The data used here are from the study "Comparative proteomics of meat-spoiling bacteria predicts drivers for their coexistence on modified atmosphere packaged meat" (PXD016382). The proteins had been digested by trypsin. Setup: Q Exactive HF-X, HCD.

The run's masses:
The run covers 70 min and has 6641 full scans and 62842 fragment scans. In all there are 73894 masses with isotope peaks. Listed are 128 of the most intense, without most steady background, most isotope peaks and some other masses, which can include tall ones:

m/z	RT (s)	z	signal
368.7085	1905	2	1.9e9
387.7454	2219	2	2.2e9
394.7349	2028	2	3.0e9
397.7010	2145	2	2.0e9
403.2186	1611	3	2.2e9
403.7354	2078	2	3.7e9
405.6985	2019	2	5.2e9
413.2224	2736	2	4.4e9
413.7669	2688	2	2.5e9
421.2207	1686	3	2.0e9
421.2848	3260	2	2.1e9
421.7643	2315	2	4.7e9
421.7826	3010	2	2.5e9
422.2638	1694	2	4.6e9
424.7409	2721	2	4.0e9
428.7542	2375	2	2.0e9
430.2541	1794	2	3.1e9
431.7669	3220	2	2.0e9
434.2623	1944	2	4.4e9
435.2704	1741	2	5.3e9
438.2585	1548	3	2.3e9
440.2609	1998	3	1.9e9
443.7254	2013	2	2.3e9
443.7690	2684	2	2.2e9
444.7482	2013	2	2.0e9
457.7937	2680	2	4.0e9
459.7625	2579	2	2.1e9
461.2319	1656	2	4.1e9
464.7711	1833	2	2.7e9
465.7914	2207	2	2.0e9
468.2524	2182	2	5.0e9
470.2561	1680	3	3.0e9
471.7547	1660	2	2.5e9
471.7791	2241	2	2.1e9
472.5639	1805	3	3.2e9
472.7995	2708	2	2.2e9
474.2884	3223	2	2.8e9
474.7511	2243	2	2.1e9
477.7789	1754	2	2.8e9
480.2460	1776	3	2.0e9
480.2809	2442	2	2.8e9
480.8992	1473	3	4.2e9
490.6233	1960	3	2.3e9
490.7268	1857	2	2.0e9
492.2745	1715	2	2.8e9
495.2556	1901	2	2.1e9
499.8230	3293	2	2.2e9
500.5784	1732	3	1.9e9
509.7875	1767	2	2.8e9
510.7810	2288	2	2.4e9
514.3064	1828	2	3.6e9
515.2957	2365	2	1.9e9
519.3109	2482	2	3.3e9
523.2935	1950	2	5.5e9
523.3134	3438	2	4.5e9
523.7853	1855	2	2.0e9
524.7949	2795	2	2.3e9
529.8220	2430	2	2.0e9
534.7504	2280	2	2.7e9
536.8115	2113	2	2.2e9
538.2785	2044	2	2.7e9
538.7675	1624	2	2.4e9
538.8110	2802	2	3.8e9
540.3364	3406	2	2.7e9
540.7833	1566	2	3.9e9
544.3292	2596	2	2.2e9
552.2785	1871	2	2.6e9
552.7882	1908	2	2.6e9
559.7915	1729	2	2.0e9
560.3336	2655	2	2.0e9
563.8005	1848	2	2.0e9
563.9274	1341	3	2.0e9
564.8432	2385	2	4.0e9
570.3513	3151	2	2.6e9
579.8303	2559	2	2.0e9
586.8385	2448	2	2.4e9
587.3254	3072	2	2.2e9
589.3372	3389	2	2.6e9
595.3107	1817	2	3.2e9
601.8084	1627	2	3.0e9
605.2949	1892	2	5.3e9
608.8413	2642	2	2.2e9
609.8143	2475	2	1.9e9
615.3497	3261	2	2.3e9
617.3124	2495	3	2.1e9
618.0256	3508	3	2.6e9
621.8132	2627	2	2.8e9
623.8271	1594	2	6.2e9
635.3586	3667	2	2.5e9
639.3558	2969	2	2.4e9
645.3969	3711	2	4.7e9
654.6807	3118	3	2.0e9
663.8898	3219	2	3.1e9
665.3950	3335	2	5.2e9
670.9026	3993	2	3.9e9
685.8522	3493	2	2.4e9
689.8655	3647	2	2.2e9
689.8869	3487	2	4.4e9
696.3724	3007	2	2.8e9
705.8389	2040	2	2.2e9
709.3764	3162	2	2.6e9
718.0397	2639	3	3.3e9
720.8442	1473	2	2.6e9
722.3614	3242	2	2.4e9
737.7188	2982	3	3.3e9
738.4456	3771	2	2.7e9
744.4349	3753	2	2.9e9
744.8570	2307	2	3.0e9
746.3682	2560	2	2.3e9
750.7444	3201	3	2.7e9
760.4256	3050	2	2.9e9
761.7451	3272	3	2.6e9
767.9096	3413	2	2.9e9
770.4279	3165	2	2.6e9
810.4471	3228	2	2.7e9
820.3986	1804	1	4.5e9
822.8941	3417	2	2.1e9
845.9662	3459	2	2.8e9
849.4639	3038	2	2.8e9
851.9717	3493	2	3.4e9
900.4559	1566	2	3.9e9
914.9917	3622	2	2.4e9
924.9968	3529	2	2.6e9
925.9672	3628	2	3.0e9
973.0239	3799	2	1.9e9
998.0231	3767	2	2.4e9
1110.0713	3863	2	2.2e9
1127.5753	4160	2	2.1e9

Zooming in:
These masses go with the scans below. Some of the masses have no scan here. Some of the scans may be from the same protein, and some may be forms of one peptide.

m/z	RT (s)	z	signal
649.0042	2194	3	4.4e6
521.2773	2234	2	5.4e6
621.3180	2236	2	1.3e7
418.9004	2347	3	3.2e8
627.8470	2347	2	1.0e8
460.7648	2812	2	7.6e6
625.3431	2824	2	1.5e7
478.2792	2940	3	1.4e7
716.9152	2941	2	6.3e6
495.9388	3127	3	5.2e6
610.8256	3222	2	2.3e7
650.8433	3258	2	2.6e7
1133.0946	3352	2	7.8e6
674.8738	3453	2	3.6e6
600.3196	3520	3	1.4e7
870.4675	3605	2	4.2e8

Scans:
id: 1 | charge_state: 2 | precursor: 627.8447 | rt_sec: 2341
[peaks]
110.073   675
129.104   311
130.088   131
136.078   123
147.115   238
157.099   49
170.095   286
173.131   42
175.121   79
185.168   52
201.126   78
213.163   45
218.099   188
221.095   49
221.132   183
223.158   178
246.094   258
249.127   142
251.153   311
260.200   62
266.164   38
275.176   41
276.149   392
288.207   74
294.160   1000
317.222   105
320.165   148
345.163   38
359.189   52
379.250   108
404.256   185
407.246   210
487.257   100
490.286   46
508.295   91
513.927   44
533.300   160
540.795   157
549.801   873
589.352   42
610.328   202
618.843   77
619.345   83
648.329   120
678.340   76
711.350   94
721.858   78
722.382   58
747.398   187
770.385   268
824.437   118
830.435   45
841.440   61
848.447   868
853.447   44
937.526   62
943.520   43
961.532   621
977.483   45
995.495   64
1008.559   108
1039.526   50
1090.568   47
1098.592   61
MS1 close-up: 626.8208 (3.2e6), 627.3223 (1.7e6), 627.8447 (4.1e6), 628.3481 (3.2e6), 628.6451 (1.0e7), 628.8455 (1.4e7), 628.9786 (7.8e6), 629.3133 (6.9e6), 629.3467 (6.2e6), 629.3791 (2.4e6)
Peak identities:
- y1, 147.115
- y2, 260.200
- y3, 317.222
- y4, 404.256
- y5, 533.300
- y6, 648.329
- y7, 747.398
- y8, 848.447
- y9, 961.532
- y10, 1098.592
- y10 2+, 549.801
- b2, 157.099
- b3, 294.160
- b4, 407.246
- b5, 508.295
- b10, 995.495
- y1-NH3, 130.088
- y8-H2O, 830.435
- y9-H2O, 943.520
- y10-H2O 2+, 540.795
- b3-H2O, 276.149
- b5-H2O, 490.286
- b6-H2O, 589.352
- b10-H2O, 977.483
- b11-H2O, 1090.568
- a2, 129.104
- a3, 266.164
- a4, 379.250
- precursor-H2O 2+, 618.843
- internal TV-CO, 173.131
- internal TV, 201.126
- internal HL-CO, 223.158
- internal HL, 251.153
- imm(H), 110.073
- precursor-H2O 2+ isotope, 619.345
Candidate: GVHLTVDESGLK
Estimated confidence: high, 99%
Probably mixed in: TFAIISHPDAGK (2+, m/z 628.84): b2 249.127, y3 275.176, b3 320.165, y5 487.257, y7 711.350, y8 824.437, y9 937.526, y10 1008.559

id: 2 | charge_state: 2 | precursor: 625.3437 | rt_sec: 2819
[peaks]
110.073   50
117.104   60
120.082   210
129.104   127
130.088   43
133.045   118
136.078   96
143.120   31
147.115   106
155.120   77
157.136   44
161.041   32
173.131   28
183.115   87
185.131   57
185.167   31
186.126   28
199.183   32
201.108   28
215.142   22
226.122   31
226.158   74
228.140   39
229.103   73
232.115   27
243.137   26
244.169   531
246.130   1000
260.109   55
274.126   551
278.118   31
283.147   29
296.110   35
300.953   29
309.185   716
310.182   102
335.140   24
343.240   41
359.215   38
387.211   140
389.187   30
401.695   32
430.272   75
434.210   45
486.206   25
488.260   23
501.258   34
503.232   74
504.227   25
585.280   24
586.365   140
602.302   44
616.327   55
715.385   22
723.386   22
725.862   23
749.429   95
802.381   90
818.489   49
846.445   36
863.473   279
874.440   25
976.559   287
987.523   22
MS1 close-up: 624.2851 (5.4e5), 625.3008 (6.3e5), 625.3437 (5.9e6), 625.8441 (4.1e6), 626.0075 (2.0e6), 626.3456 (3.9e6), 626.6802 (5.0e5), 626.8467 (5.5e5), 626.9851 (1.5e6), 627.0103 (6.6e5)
Peak identities:
- y1, 147.115
- y2, 244.169
- y3, 343.240
- y4, 430.272
- y6, 586.365
- y7, 749.429
- y8, 863.473
- y9, 976.559
- b2, 274.126
- b3, 387.211
- b4, 501.258
- y1-H2O, 129.104
- y1-NH3, 130.088
- y2-H2O, 226.158
- y8-NH3, 846.445
- a1, 133.045
- a2, 246.130
- a3, 359.215
- internal NY, 278.118
- internal NYG, 335.140
- internal NYGV, 434.210
- imm(Y), 136.078
Candidate: C(+57.02)LINYGVSVPK
Estimated confidence: high, 99%

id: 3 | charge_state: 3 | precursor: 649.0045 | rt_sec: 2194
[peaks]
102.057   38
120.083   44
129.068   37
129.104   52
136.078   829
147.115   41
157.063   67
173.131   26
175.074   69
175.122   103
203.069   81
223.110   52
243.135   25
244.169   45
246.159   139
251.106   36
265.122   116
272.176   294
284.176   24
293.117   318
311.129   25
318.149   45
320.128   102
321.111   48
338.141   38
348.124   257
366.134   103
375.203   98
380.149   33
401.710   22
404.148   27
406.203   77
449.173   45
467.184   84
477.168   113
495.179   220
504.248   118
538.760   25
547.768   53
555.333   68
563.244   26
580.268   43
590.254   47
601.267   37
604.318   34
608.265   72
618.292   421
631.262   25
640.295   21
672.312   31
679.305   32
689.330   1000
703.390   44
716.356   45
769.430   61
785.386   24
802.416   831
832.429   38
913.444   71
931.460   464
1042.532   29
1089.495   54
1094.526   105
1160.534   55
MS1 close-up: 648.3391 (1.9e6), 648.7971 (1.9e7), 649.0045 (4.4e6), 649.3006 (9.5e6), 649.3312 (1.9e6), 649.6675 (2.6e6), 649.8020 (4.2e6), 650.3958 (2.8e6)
Peak identities:
- y1, 147.115
- y2, 284.176
- y5, 555.333
- y7, 769.430
- y10, 1042.532
- b5, 604.318
- b6, 703.390
- b7, 832.429
- y1-H2O, 129.104
- imm(E), 102.057
- imm(F), 120.083
Candidate: KFEQAVEAGSEN(+0.98)VASLHK
Estimated confidence: medium, 75%

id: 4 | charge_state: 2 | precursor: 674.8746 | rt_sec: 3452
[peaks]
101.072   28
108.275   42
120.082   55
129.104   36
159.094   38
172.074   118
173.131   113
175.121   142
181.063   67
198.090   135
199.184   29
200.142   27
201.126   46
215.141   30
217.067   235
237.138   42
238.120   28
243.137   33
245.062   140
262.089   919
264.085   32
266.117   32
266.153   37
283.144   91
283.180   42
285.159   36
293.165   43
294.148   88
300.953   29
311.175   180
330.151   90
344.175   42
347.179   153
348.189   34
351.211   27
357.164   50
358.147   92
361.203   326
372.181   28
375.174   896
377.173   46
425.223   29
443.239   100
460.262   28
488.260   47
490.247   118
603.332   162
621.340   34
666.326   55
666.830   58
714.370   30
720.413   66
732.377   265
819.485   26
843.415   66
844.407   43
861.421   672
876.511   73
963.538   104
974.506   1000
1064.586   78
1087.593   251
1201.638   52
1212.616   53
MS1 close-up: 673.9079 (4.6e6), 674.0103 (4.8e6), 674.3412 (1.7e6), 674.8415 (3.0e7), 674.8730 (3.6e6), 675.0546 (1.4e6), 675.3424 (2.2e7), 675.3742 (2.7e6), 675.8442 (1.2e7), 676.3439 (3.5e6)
Peak identities:
- y1, 175.121
- y5, 621.340
- y6, 720.413
- y7, 819.485
- y8, 876.511
- y9, 963.538
- y10, 1064.586
- b2, 172.074
- b3, 285.159
- y3-H2O, 361.203
- y5-H2O, 603.332
- imm(F), 120.082
Candidate: GNLTSGVVELFGR
Estimated confidence: fairly high, 90%

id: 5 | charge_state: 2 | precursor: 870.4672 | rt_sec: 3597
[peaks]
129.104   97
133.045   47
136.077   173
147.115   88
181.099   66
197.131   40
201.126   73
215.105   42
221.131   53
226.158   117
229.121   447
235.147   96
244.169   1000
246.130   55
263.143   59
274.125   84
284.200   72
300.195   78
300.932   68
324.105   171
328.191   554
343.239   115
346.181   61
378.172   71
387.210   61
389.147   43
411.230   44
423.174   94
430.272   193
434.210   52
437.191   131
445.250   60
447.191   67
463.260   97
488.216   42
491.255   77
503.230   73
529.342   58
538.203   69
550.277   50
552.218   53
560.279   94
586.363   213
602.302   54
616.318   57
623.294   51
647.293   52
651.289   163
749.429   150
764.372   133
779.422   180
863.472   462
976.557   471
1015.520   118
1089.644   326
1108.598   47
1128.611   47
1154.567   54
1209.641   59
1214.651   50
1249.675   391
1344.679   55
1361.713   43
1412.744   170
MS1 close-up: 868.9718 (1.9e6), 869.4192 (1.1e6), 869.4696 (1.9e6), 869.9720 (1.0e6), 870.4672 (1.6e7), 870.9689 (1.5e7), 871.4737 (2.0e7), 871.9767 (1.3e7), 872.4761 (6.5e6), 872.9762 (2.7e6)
Against scan 2, the neutral mass is about 490.25 Da heavier. Shared peaks include scan 2's y1, y2, y3, y4, y6, y7, y8 and y9. Moved by the same mass: that scan's b2 to 764.372 (b6 here).
Peak identities:
- y1, 147.115
- y2, 244.169
- y3, 343.239
- y4, 430.272
- y5, 529.342
- y6, 586.363
- y7, 749.429
- y8, 863.472
- y9, 976.557
- y10, 1089.644
- y11, 1249.675
- y12, 1412.744
- b2, 229.121
- b3, 328.191
- b4, 491.255
- b5, 651.289
- b6, 764.372
- b9, 1154.567
- y1-H2O, 129.104
- y2-H2O, 226.158
- a2, 201.126
- a3, 300.195
- a4, 463.260
- a5, 623.294
- internal VP, 197.131
- internal DV, 215.105
- internal VY-CO, 235.147
- internal C(+57.02)L-CO, 246.130
- internal VY, 263.143
- internal C(+57.02)L, 274.125
- internal YC(+57.02), 324.105
- internal DVY, 378.172
- internal C(+57.02)LI, 387.210
- internal VYC(+57.02), 423.174
- internal NYGV, 434.210
- internal YC(+57.02)L, 437.191
- internal DVYC(+57.02), 538.203
- internal YC(+57.02)LI, 550.277
- imm(C(cam)), 133.045
- imm(Y), 136.077
Candidate: IDVYC(+57.02)LINYGVSVPK
Estimated confidence: high, 99%

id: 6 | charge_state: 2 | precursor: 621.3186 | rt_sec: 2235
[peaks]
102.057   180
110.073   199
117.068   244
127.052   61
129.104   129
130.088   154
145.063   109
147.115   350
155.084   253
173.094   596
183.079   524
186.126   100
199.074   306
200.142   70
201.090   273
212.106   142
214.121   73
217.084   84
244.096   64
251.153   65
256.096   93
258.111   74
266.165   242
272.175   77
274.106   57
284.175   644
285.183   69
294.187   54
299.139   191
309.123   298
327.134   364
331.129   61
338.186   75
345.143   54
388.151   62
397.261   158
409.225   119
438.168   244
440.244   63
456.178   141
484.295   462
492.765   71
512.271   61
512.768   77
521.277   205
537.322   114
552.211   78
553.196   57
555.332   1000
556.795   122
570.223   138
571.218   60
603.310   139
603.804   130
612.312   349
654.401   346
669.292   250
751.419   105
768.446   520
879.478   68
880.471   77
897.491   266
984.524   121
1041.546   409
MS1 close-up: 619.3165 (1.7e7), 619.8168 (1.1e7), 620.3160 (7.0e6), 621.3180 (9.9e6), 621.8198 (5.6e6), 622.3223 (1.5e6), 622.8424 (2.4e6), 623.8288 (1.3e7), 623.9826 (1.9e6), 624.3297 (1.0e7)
Peak identities:
- y1, 147.115
- y2, 284.175
- y3, 397.261
- y4, 484.295
- y5, 555.332
- y6, 654.401
- y7, 768.446
- y8, 897.491
- y9, 984.524
- y9 2+, 492.765
- y10, 1041.546
- y10 2+, 521.277
- y11 2+, 556.795
- b2, 201.090
- b3, 258.111
- b4, 345.143
- y1-H2O, 129.104
- y1-NH3, 130.088
- y2-H2O, 266.165
- y5-H2O, 537.322
- y7-NH3, 751.419
- y8-H2O, 879.478
- y8-NH3, 880.471
- y8-H2O 2+, 440.244
- y10-H2O 2+, 512.271
- y10-NH3 2+, 512.768
- b2-H2O, 183.079
- b4-H2O, 327.134
- b5-H2O, 456.178
- b6-H2O, 570.223
- b7-H2O, 669.292
- a1, 102.057
- a2, 173.094
- precursor-H2O 2+, 612.312
- internal GS-CO, 117.068
- internal GS-H2O, 127.052
- internal GS, 145.063
- internal NV-CO, 186.126
- internal SE-H2O, 199.074
- internal NV, 214.121
- internal SE, 217.084
- internal EN, 244.096
- internal LH, 251.153
- internal GSE-H2O, 256.096
- internal GSE, 274.106
- internal SEN, 331.129
- internal SLH, 338.186
- internal GSEN, 388.151
- internal ASLH, 409.225
- imm(H), 110.073
Candidate: EAGSENVASLHK
Estimated confidence: high, 99%

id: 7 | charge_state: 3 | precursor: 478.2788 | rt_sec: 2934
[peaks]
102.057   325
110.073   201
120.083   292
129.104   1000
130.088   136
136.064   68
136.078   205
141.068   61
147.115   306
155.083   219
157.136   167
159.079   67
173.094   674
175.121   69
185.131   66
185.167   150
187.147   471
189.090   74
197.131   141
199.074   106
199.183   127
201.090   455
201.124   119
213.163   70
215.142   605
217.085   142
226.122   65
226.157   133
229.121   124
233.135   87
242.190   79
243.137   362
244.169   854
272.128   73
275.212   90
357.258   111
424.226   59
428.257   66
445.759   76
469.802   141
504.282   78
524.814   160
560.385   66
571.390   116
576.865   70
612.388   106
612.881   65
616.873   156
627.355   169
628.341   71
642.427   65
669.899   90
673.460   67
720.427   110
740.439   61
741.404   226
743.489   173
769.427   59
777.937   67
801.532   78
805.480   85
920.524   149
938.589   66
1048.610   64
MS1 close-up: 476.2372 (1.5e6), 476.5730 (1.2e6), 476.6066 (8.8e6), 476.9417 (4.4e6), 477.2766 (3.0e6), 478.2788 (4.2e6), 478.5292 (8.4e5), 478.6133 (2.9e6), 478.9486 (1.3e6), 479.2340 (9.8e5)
Peak identities:
- y1, 147.115
- y2, 244.169
- y3, 357.258
- y5, 571.390
- y6, 642.427
- y8, 920.524
- y9, 1048.610
- y9 2+, 524.814
- y11 2+, 616.873
- b2, 201.090
- b3, 272.128
- b6, 628.341
- y1-H2O, 129.104
- y1-NH3, 130.088
- y2-H2O, 226.157
- a2, 173.094
- internal ALKD, 428.257
- imm(E), 102.057
- imm(Y), 136.078
Candidate: AEALKDYATLLPK
Estimated confidence: high, 99%

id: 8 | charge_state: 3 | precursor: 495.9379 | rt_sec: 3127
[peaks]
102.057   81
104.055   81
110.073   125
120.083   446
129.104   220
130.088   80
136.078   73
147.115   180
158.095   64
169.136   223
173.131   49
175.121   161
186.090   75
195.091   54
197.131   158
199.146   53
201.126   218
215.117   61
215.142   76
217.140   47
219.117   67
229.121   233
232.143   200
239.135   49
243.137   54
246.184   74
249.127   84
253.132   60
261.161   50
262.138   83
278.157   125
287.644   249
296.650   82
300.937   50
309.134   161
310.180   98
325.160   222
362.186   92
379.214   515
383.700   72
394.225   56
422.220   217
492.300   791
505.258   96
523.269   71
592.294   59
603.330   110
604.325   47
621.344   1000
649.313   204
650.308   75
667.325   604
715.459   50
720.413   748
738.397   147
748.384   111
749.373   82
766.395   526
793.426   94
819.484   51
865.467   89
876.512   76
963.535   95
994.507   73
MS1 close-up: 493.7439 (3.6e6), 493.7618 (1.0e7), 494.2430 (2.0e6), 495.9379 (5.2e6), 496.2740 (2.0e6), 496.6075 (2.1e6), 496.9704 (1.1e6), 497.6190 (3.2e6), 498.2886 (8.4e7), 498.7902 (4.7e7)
Relative to scan 4, the neutral mass is about 137.06 Da heavier. The peaks in common include that scan's y1, y5, y6, y7, y8 and y9. Moved by the same mass: scan 4's b2 to 309.134 (b3 here), b3 to 422.220 (b4 here).
Peak identities:
- y1, 175.121
- y2, 232.143
- y3, 379.214
- y4, 492.300
- y5, 621.344
- y6, 720.413
- y7, 819.484
- y8, 876.512
- y9, 963.535
- b2, 195.091
- b3, 309.134
- b4, 422.220
- b5, 523.269
- b5 2+, 262.138
- b7, 667.325
- b8, 766.395
- b8 2+, 383.700
- b9, 865.467
- b10, 994.507
- y1-NH3, 158.095
- y2-NH3, 215.117
- y3-NH3, 362.186
- y5-H2O, 603.330
- b5-H2O, 505.258
- b5-H2O 2+, 253.132
- b6-H2O, 592.294
- b6-H2O 2+, 296.650
- b7-H2O, 649.313
- b7-H2O 2+, 325.160
- b8-H2O, 748.384
- b8-NH3, 749.373
- a4, 394.225
- a8, 738.397
- internal LT-H2O, 197.131
- internal VV, 199.146
- internal VE-CO, 201.126
- internal LT, 215.142
- internal VE, 229.121
- internal EL, 243.137
- internal LF, 261.161
- imm(E), 102.057
- imm(H), 110.073
- imm(F), 120.083
Candidate: HGNLTSGVVELFGR
Estimated confidence: high, 99%

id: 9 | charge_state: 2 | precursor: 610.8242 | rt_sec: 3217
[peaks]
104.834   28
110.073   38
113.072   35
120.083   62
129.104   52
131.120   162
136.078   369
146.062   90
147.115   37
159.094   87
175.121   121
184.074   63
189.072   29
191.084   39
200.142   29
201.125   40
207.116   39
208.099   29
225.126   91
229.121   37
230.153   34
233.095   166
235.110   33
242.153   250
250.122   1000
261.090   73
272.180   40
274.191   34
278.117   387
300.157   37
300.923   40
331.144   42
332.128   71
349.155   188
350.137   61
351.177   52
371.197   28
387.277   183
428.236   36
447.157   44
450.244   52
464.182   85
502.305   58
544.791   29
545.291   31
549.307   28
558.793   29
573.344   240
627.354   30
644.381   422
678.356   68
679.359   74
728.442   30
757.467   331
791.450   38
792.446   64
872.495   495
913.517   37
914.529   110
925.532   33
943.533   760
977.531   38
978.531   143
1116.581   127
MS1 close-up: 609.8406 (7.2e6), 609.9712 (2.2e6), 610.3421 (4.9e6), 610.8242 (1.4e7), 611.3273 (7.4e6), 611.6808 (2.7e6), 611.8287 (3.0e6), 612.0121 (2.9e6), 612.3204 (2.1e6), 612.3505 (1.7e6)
Peak identities:
- y1, 175.121
- y2, 274.191
- y3, 387.277
- y4, 502.305
- y5, 573.344
- y6, 644.381
- y7, 757.467
- y8, 872.495
- y9, 943.533
- b2, 278.117
- b3, 349.155
- b4, 464.182
- y6-NH3, 627.354
- y8-NH3 2+, 428.236
- y9-H2O, 925.532
- y10-NH3 2+, 545.291
- b2-NH3, 261.090
- b3-H2O, 331.144
- b3-NH3, 332.128
- b4-NH3, 447.157
- a2, 250.122
- internal DL-CO, 201.125
- internal YA-CO, 207.116
- internal DL, 229.121
- internal YA, 235.110
- internal ADL, 300.157
- internal YAD, 350.137
- internal ADLA, 371.197
- imm(Y), 136.078
Candidate: NYADLAADLVR
Estimated confidence: high, 99%
Probably mixed in: LQWIEVVM(+15.99)GK (2+, m/z 609.84): y1 147.115, b2 242.153, y3 351.177, y4 450.244, y6 678.356, y8 977.531

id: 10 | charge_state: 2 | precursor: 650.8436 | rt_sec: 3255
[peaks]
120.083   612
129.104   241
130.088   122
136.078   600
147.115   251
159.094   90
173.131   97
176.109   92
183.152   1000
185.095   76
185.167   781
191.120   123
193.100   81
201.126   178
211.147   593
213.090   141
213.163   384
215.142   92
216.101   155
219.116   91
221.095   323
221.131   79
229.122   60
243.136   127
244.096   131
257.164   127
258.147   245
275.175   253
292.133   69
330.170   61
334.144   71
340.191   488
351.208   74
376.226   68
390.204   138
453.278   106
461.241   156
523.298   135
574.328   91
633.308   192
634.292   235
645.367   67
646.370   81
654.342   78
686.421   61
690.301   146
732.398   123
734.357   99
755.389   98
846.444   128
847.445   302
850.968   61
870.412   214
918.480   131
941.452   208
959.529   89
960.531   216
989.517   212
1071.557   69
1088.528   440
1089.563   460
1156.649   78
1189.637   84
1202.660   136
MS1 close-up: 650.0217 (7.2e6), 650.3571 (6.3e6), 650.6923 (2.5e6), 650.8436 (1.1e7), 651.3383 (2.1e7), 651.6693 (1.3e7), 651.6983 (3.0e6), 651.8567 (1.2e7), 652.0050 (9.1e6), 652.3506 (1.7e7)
Peak identities:
- y1, 147.115
- y3, 376.226
- y4, 523.298
- y5, 654.342
- y6, 755.389
- y7, 870.412
- y8, 941.452
- y9, 1088.528
- b2, 213.163
- y1-H2O, 129.104
- y1-NH3, 130.088
- a2, 185.167
- internal FAD, 334.144
- imm(F), 120.083
Candidate: LVFADTMFQTK
Estimated confidence: medium, 70%
Alternative assignments: LVFADTMFTQK - very low, 30%
The order of two neighbouring residues is in doubt.

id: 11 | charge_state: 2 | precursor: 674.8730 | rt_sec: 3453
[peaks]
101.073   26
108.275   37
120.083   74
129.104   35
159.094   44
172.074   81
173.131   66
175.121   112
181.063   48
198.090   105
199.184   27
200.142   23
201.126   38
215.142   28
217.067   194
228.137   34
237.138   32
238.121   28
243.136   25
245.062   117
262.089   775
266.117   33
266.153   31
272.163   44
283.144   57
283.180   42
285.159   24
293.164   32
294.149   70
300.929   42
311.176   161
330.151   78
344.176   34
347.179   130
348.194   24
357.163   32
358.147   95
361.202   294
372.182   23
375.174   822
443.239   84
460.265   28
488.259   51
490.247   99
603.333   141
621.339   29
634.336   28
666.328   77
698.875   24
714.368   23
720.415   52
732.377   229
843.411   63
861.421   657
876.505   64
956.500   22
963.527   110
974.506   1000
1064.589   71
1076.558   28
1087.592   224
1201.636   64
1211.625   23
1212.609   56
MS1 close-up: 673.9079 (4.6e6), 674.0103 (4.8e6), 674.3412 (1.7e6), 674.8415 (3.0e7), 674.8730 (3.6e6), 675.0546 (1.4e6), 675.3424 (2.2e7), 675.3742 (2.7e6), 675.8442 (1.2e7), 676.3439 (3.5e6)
The same precursor as scan 4 and at about the same time. Recurring here: that scan's b2, b3, y1, y5, y6, y8 and y10.
Peak identities:
- y1, 175.121
- y5, 621.339
- y6, 720.415
- y8, 876.505
- y10, 1064.589
- b2, 172.074
- b3, 285.159
- y3-H2O, 361.202
- y5-H2O, 603.333
- imm(F), 120.083
Candidate: GNLTSGVVELFGR
Estimated confidence: medium, 75%

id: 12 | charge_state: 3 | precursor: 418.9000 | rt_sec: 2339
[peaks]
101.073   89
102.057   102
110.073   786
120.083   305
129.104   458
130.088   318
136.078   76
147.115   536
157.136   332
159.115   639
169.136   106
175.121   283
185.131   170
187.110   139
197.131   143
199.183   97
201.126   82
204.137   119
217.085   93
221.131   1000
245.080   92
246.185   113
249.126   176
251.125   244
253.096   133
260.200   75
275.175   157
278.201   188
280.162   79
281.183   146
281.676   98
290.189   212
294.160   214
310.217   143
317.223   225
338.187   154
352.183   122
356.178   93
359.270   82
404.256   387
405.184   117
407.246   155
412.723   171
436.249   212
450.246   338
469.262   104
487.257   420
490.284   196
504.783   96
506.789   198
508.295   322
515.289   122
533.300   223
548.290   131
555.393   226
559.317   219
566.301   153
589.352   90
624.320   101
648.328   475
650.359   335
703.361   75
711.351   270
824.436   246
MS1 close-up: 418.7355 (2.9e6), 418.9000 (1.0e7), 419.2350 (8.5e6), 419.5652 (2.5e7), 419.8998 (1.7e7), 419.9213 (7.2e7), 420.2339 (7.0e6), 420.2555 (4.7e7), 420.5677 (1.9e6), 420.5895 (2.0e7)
The same neutral mass as scan 1, at another charge and at about the same time. Shared peaks include that scan's b4, b5, y1, y2, y3, y4, y5 and y6.
Peak identities:
- y1, 147.115
- y2, 260.200
- y3, 317.223
- y3 2+, 159.115
- y4, 404.256
- y5, 533.300
- y6, 648.328
- b3, 294.160
- b4, 407.246
- b5, 508.295
- y1-NH3, 130.088
- y5-H2O, 515.289
- b5-H2O, 490.284
- b6-H2O, 589.352
- a2, 129.104
- imm(E), 102.057
- imm(H), 110.073
Candidate: GVHLTVDESGLK
Estimated confidence: high, 99%

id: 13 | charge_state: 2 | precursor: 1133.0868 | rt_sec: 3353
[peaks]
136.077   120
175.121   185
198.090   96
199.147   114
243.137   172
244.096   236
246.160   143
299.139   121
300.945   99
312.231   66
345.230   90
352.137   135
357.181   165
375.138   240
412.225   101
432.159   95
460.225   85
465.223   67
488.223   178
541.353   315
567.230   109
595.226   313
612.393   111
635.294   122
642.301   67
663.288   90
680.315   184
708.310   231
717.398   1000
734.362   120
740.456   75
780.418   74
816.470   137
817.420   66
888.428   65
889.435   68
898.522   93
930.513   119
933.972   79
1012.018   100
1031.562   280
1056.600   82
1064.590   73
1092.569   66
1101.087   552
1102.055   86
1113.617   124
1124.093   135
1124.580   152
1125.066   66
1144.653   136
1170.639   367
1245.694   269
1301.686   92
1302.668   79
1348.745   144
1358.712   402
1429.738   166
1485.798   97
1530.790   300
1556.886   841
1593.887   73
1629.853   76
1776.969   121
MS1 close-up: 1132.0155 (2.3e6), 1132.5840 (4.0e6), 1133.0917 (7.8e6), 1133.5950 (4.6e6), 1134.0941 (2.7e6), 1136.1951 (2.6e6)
Peak identities:
- y1, 175.121
- y2, 246.160
- y3, 345.230
- y5, 541.353
- y6, 612.393
- y8, 740.456
- y10, 898.522
- y12, 1056.600
- y13, 1113.617
- y14, 1170.639
- y15, 1301.686
- y16, 1358.712
- y17, 1429.738
- y18, 1530.790
- y19, 1629.853
- b3, 244.096
- b4, 375.138
- b5, 488.223
- b6, 635.294
- b7, 734.362
Candidate: GADMIFVTAGMGGGTGTGAAPVVAR picked at isotope +1
Estimated confidence: fairly high, 90%

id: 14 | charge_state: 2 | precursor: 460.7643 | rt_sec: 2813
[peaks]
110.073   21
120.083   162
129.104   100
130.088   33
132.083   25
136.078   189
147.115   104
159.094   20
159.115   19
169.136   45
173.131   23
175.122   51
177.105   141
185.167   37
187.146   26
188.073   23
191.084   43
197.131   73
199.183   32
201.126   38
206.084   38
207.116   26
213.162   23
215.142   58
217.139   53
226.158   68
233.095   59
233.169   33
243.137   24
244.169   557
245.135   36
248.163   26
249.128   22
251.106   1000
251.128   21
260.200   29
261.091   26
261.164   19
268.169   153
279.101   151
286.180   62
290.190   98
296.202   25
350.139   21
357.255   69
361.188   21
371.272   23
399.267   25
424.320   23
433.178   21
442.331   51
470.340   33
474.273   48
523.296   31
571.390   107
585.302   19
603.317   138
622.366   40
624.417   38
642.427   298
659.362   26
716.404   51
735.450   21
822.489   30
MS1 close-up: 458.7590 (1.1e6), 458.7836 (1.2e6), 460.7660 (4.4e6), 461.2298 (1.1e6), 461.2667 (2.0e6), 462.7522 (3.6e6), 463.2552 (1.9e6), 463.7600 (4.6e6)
Relative to scan 7, the neutral mass is about 512.30 Da lighter. Recurring here: that scan's y1, y2, y3, y5 and y6.
Peak identities:
- y1, 147.115
- y2, 244.169
- y3, 357.255
- y4, 470.340
- y5, 571.390
- y6, 642.427
- b2, 279.101
- b3, 350.139
- y1-H2O, 129.104
- y1-NH3, 130.088
- y2-H2O, 226.158
- y6-H2O, 624.417
- b2-H2O, 261.091
- b4-H2O, 433.178
- a2, 251.106
- internal TL-CO, 187.146
- internal TL-H2O, 197.131
- internal TL, 215.142
- internal ATL-H2O, 268.169
- internal ATL, 286.180
- internal ATLL, 399.267
- imm(Y), 136.078
Candidate: DYATLLPK
Estimated confidence: high, 99%

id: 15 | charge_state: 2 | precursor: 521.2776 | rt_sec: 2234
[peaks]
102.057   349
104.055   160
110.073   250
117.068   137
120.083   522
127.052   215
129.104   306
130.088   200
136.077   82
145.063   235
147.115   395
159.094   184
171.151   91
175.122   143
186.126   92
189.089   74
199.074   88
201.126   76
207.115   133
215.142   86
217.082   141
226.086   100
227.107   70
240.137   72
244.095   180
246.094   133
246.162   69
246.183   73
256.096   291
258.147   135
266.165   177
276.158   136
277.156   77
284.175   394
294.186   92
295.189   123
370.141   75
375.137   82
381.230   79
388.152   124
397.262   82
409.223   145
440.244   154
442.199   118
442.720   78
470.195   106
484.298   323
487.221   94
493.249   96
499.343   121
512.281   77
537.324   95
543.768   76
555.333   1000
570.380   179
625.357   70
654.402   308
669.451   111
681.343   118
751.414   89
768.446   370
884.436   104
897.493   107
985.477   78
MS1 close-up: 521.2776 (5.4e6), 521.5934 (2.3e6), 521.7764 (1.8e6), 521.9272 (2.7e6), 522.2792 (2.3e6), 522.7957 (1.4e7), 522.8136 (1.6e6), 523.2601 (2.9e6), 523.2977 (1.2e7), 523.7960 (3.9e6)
Against scan 6, the neutral mass is about 200.08 Da lighter. The two peak together, so the shorter may have broken off the longer in the ion source. Shared peaks include scan 6's y1, y2, y3, y4, y5, y6, y7 and y8. Shifted by that mass: scan 6's b4 to 145.063 (b2 here).
Peak identities:
- y1, 147.115
- y2, 284.175
- y3, 397.262
- y4, 484.298
- y5, 555.333
- y6, 654.402
- y7, 768.446
- y8, 897.493
- b2, 145.063
- b4, 388.152
- b5, 487.221
- y1-H2O, 129.104
- y1-NH3, 130.088
- y2-H2O, 266.165
- y5-H2O, 537.324
- y7-NH3, 751.414
- y8-H2O 2+, 440.244
- b2-H2O, 127.052
- b3-H2O, 256.096
- b4-H2O, 370.141
- b5-NH3, 470.195
- a2, 117.068
- internal SL, 201.126
- internal EN-H2O, 226.086
- internal VAS-H2O, 240.137
- internal EN, 244.095
- internal VAS, 258.147
- internal ASLH, 409.223
- imm(E), 102.057
- imm(H), 110.073
Candidate: GSENVASLHK
Estimated confidence: high, 99%

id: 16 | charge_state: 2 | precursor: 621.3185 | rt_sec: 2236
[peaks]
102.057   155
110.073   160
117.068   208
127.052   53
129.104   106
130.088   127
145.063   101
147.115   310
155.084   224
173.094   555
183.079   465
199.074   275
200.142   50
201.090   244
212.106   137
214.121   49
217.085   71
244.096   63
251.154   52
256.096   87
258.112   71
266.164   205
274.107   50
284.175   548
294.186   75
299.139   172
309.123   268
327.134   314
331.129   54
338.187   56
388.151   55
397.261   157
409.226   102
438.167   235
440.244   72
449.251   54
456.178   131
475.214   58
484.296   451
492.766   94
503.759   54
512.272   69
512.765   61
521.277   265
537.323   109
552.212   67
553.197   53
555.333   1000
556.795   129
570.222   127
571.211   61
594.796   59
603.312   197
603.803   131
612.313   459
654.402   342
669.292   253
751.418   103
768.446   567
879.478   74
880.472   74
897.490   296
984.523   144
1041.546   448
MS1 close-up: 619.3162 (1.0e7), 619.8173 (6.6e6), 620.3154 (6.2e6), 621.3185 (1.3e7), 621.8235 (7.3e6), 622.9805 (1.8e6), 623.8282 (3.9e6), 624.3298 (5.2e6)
Same precursor as scan 6 and at about the same time. Recurring here: that scan's y6, y7, y8, y9, y9 2+, y10, y10 2+ and y11 2+.
Peak identities:
- y1, 147.115
- y2, 284.175
- y3, 397.261
- y4, 484.296
- y5, 555.333
- y6, 654.402
- y7, 768.446
- y8, 897.490
- y8 2+, 449.251
- y9, 984.523
- y9 2+, 492.766
- y10, 1041.546
- y10 2+, 521.277
- y11 2+, 556.795
- b2, 201.090
- b3, 258.112
- y1-H2O, 129.104
- y1-NH3, 130.088
- y2-H2O, 266.164
- y5-H2O, 537.323
- y7-NH3, 751.418
- y8-H2O, 879.478
- y8-NH3, 880.472
- y8-H2O 2+, 440.244
- y10-H2O 2+, 512.272
- y10-NH3 2+, 512.765
- b2-H2O, 183.079
- b4-H2O, 327.134
- b5-H2O, 456.178
- b6-H2O, 570.222
- b6-NH3, 571.211
- b7-H2O, 669.292
- a1, 102.057
- a2, 173.094
- precursor-H2O 2+, 612.313
- internal GS-CO, 117.068
- internal GS-H2O, 127.052
- internal GS, 145.063
- internal SE-H2O, 199.074
- internal NV, 214.121
- internal SE, 217.085
- internal EN, 244.096
- internal LH, 251.154
- internal GSE-H2O, 256.096
- internal GSE, 274.107
- internal SEN, 331.129
- internal SLH, 338.187
- internal GSEN, 388.151
- internal ASLH, 409.226
- imm(H), 110.073
Candidate: EAGSENVASLHK
Estimated confidence: high, 99%

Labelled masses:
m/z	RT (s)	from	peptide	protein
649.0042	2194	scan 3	KFEQAVEAGSEN(+0.98)VASLHK (uncertain)	rpsT, if the peptide is right
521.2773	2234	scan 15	GSENVASLHK	rpsT
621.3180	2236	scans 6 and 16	EAGSENVASLHK	rpsT
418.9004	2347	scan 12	GVHLTVDESGLK	Asp23/Gls24 family envelope stress response protein (A0AAW9K7S1)
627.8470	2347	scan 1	GVHLTVDESGLK	Asp23/Gls24 family envelope stress response protein (A0AAW9K7S1)
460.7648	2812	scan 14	DYATLLPK	Uncharacterized methyltransferase RAK27_14270 (A0AAW9KCI7)
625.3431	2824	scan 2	C(+57.02)LINYGVSVPK	Asp23/Gls24 family envelope stress response protein (A0AAW9K7S1)
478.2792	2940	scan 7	AEALKDYATLLPK	Uncharacterized methyltransferase RAK27_14270 (A0AAW9KCI7)
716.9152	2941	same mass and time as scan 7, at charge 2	AEALKDYATLLPK	Uncharacterized methyltransferase RAK27_14270 (A0AAW9KCI7)
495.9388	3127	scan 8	HGNLTSGVVELFGR	Asp23/Gls24 family envelope stress response protein (A0AAW9K7S1)
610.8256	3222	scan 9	NYADLAADLVR	Uncharacterized methyltransferase RAK27_14270 (A0AAW9KCI7)
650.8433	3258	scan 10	LVFADTMFQTK (uncertain)	Uncharacterized methyltransferase RAK27_14270 (A0AAW9KCI7), if the peptide is right
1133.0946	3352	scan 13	GADMIFVTAGMGGGTGTGAAPVVAR picked at isotope +1	ftsZ
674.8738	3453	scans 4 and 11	GNLTSGVVELFGR	Asp23/Gls24 family envelope stress response protein (A0AAW9K7S1)
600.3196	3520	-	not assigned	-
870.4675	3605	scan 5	IDVYC(+57.02)LINYGVSVPK	Asp23/Gls24 family envelope stress response protein (A0AAW9K7S1)

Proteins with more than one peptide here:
- Scans 1, 2, 4, 5, 8 and 12: 5 peptides of Asp23/Gls24 family envelope stress response protein (RAK27_06650, A0AAW9K7S1). These scans cover residues 44-57 and 63-89 of its 142 residues. Scan 11 may belong here too.
- Scans 6, 15 and 16: 2 peptides of Small ribosomal subunit protein bS20 (rpsT, A0AAW9KB05). These scans cover residues 40-51 of its 84 residues. Scan 3 may belong here too.
- Scans 7, 9 and 14: 3 peptides of Uncharacterized methyltransferase RAK27_14270 (RAK27_14270, A0AAW9KCI7). These scans cover residues 126-138 and 166-176 of its 213 residues. Scan 10 may belong here too.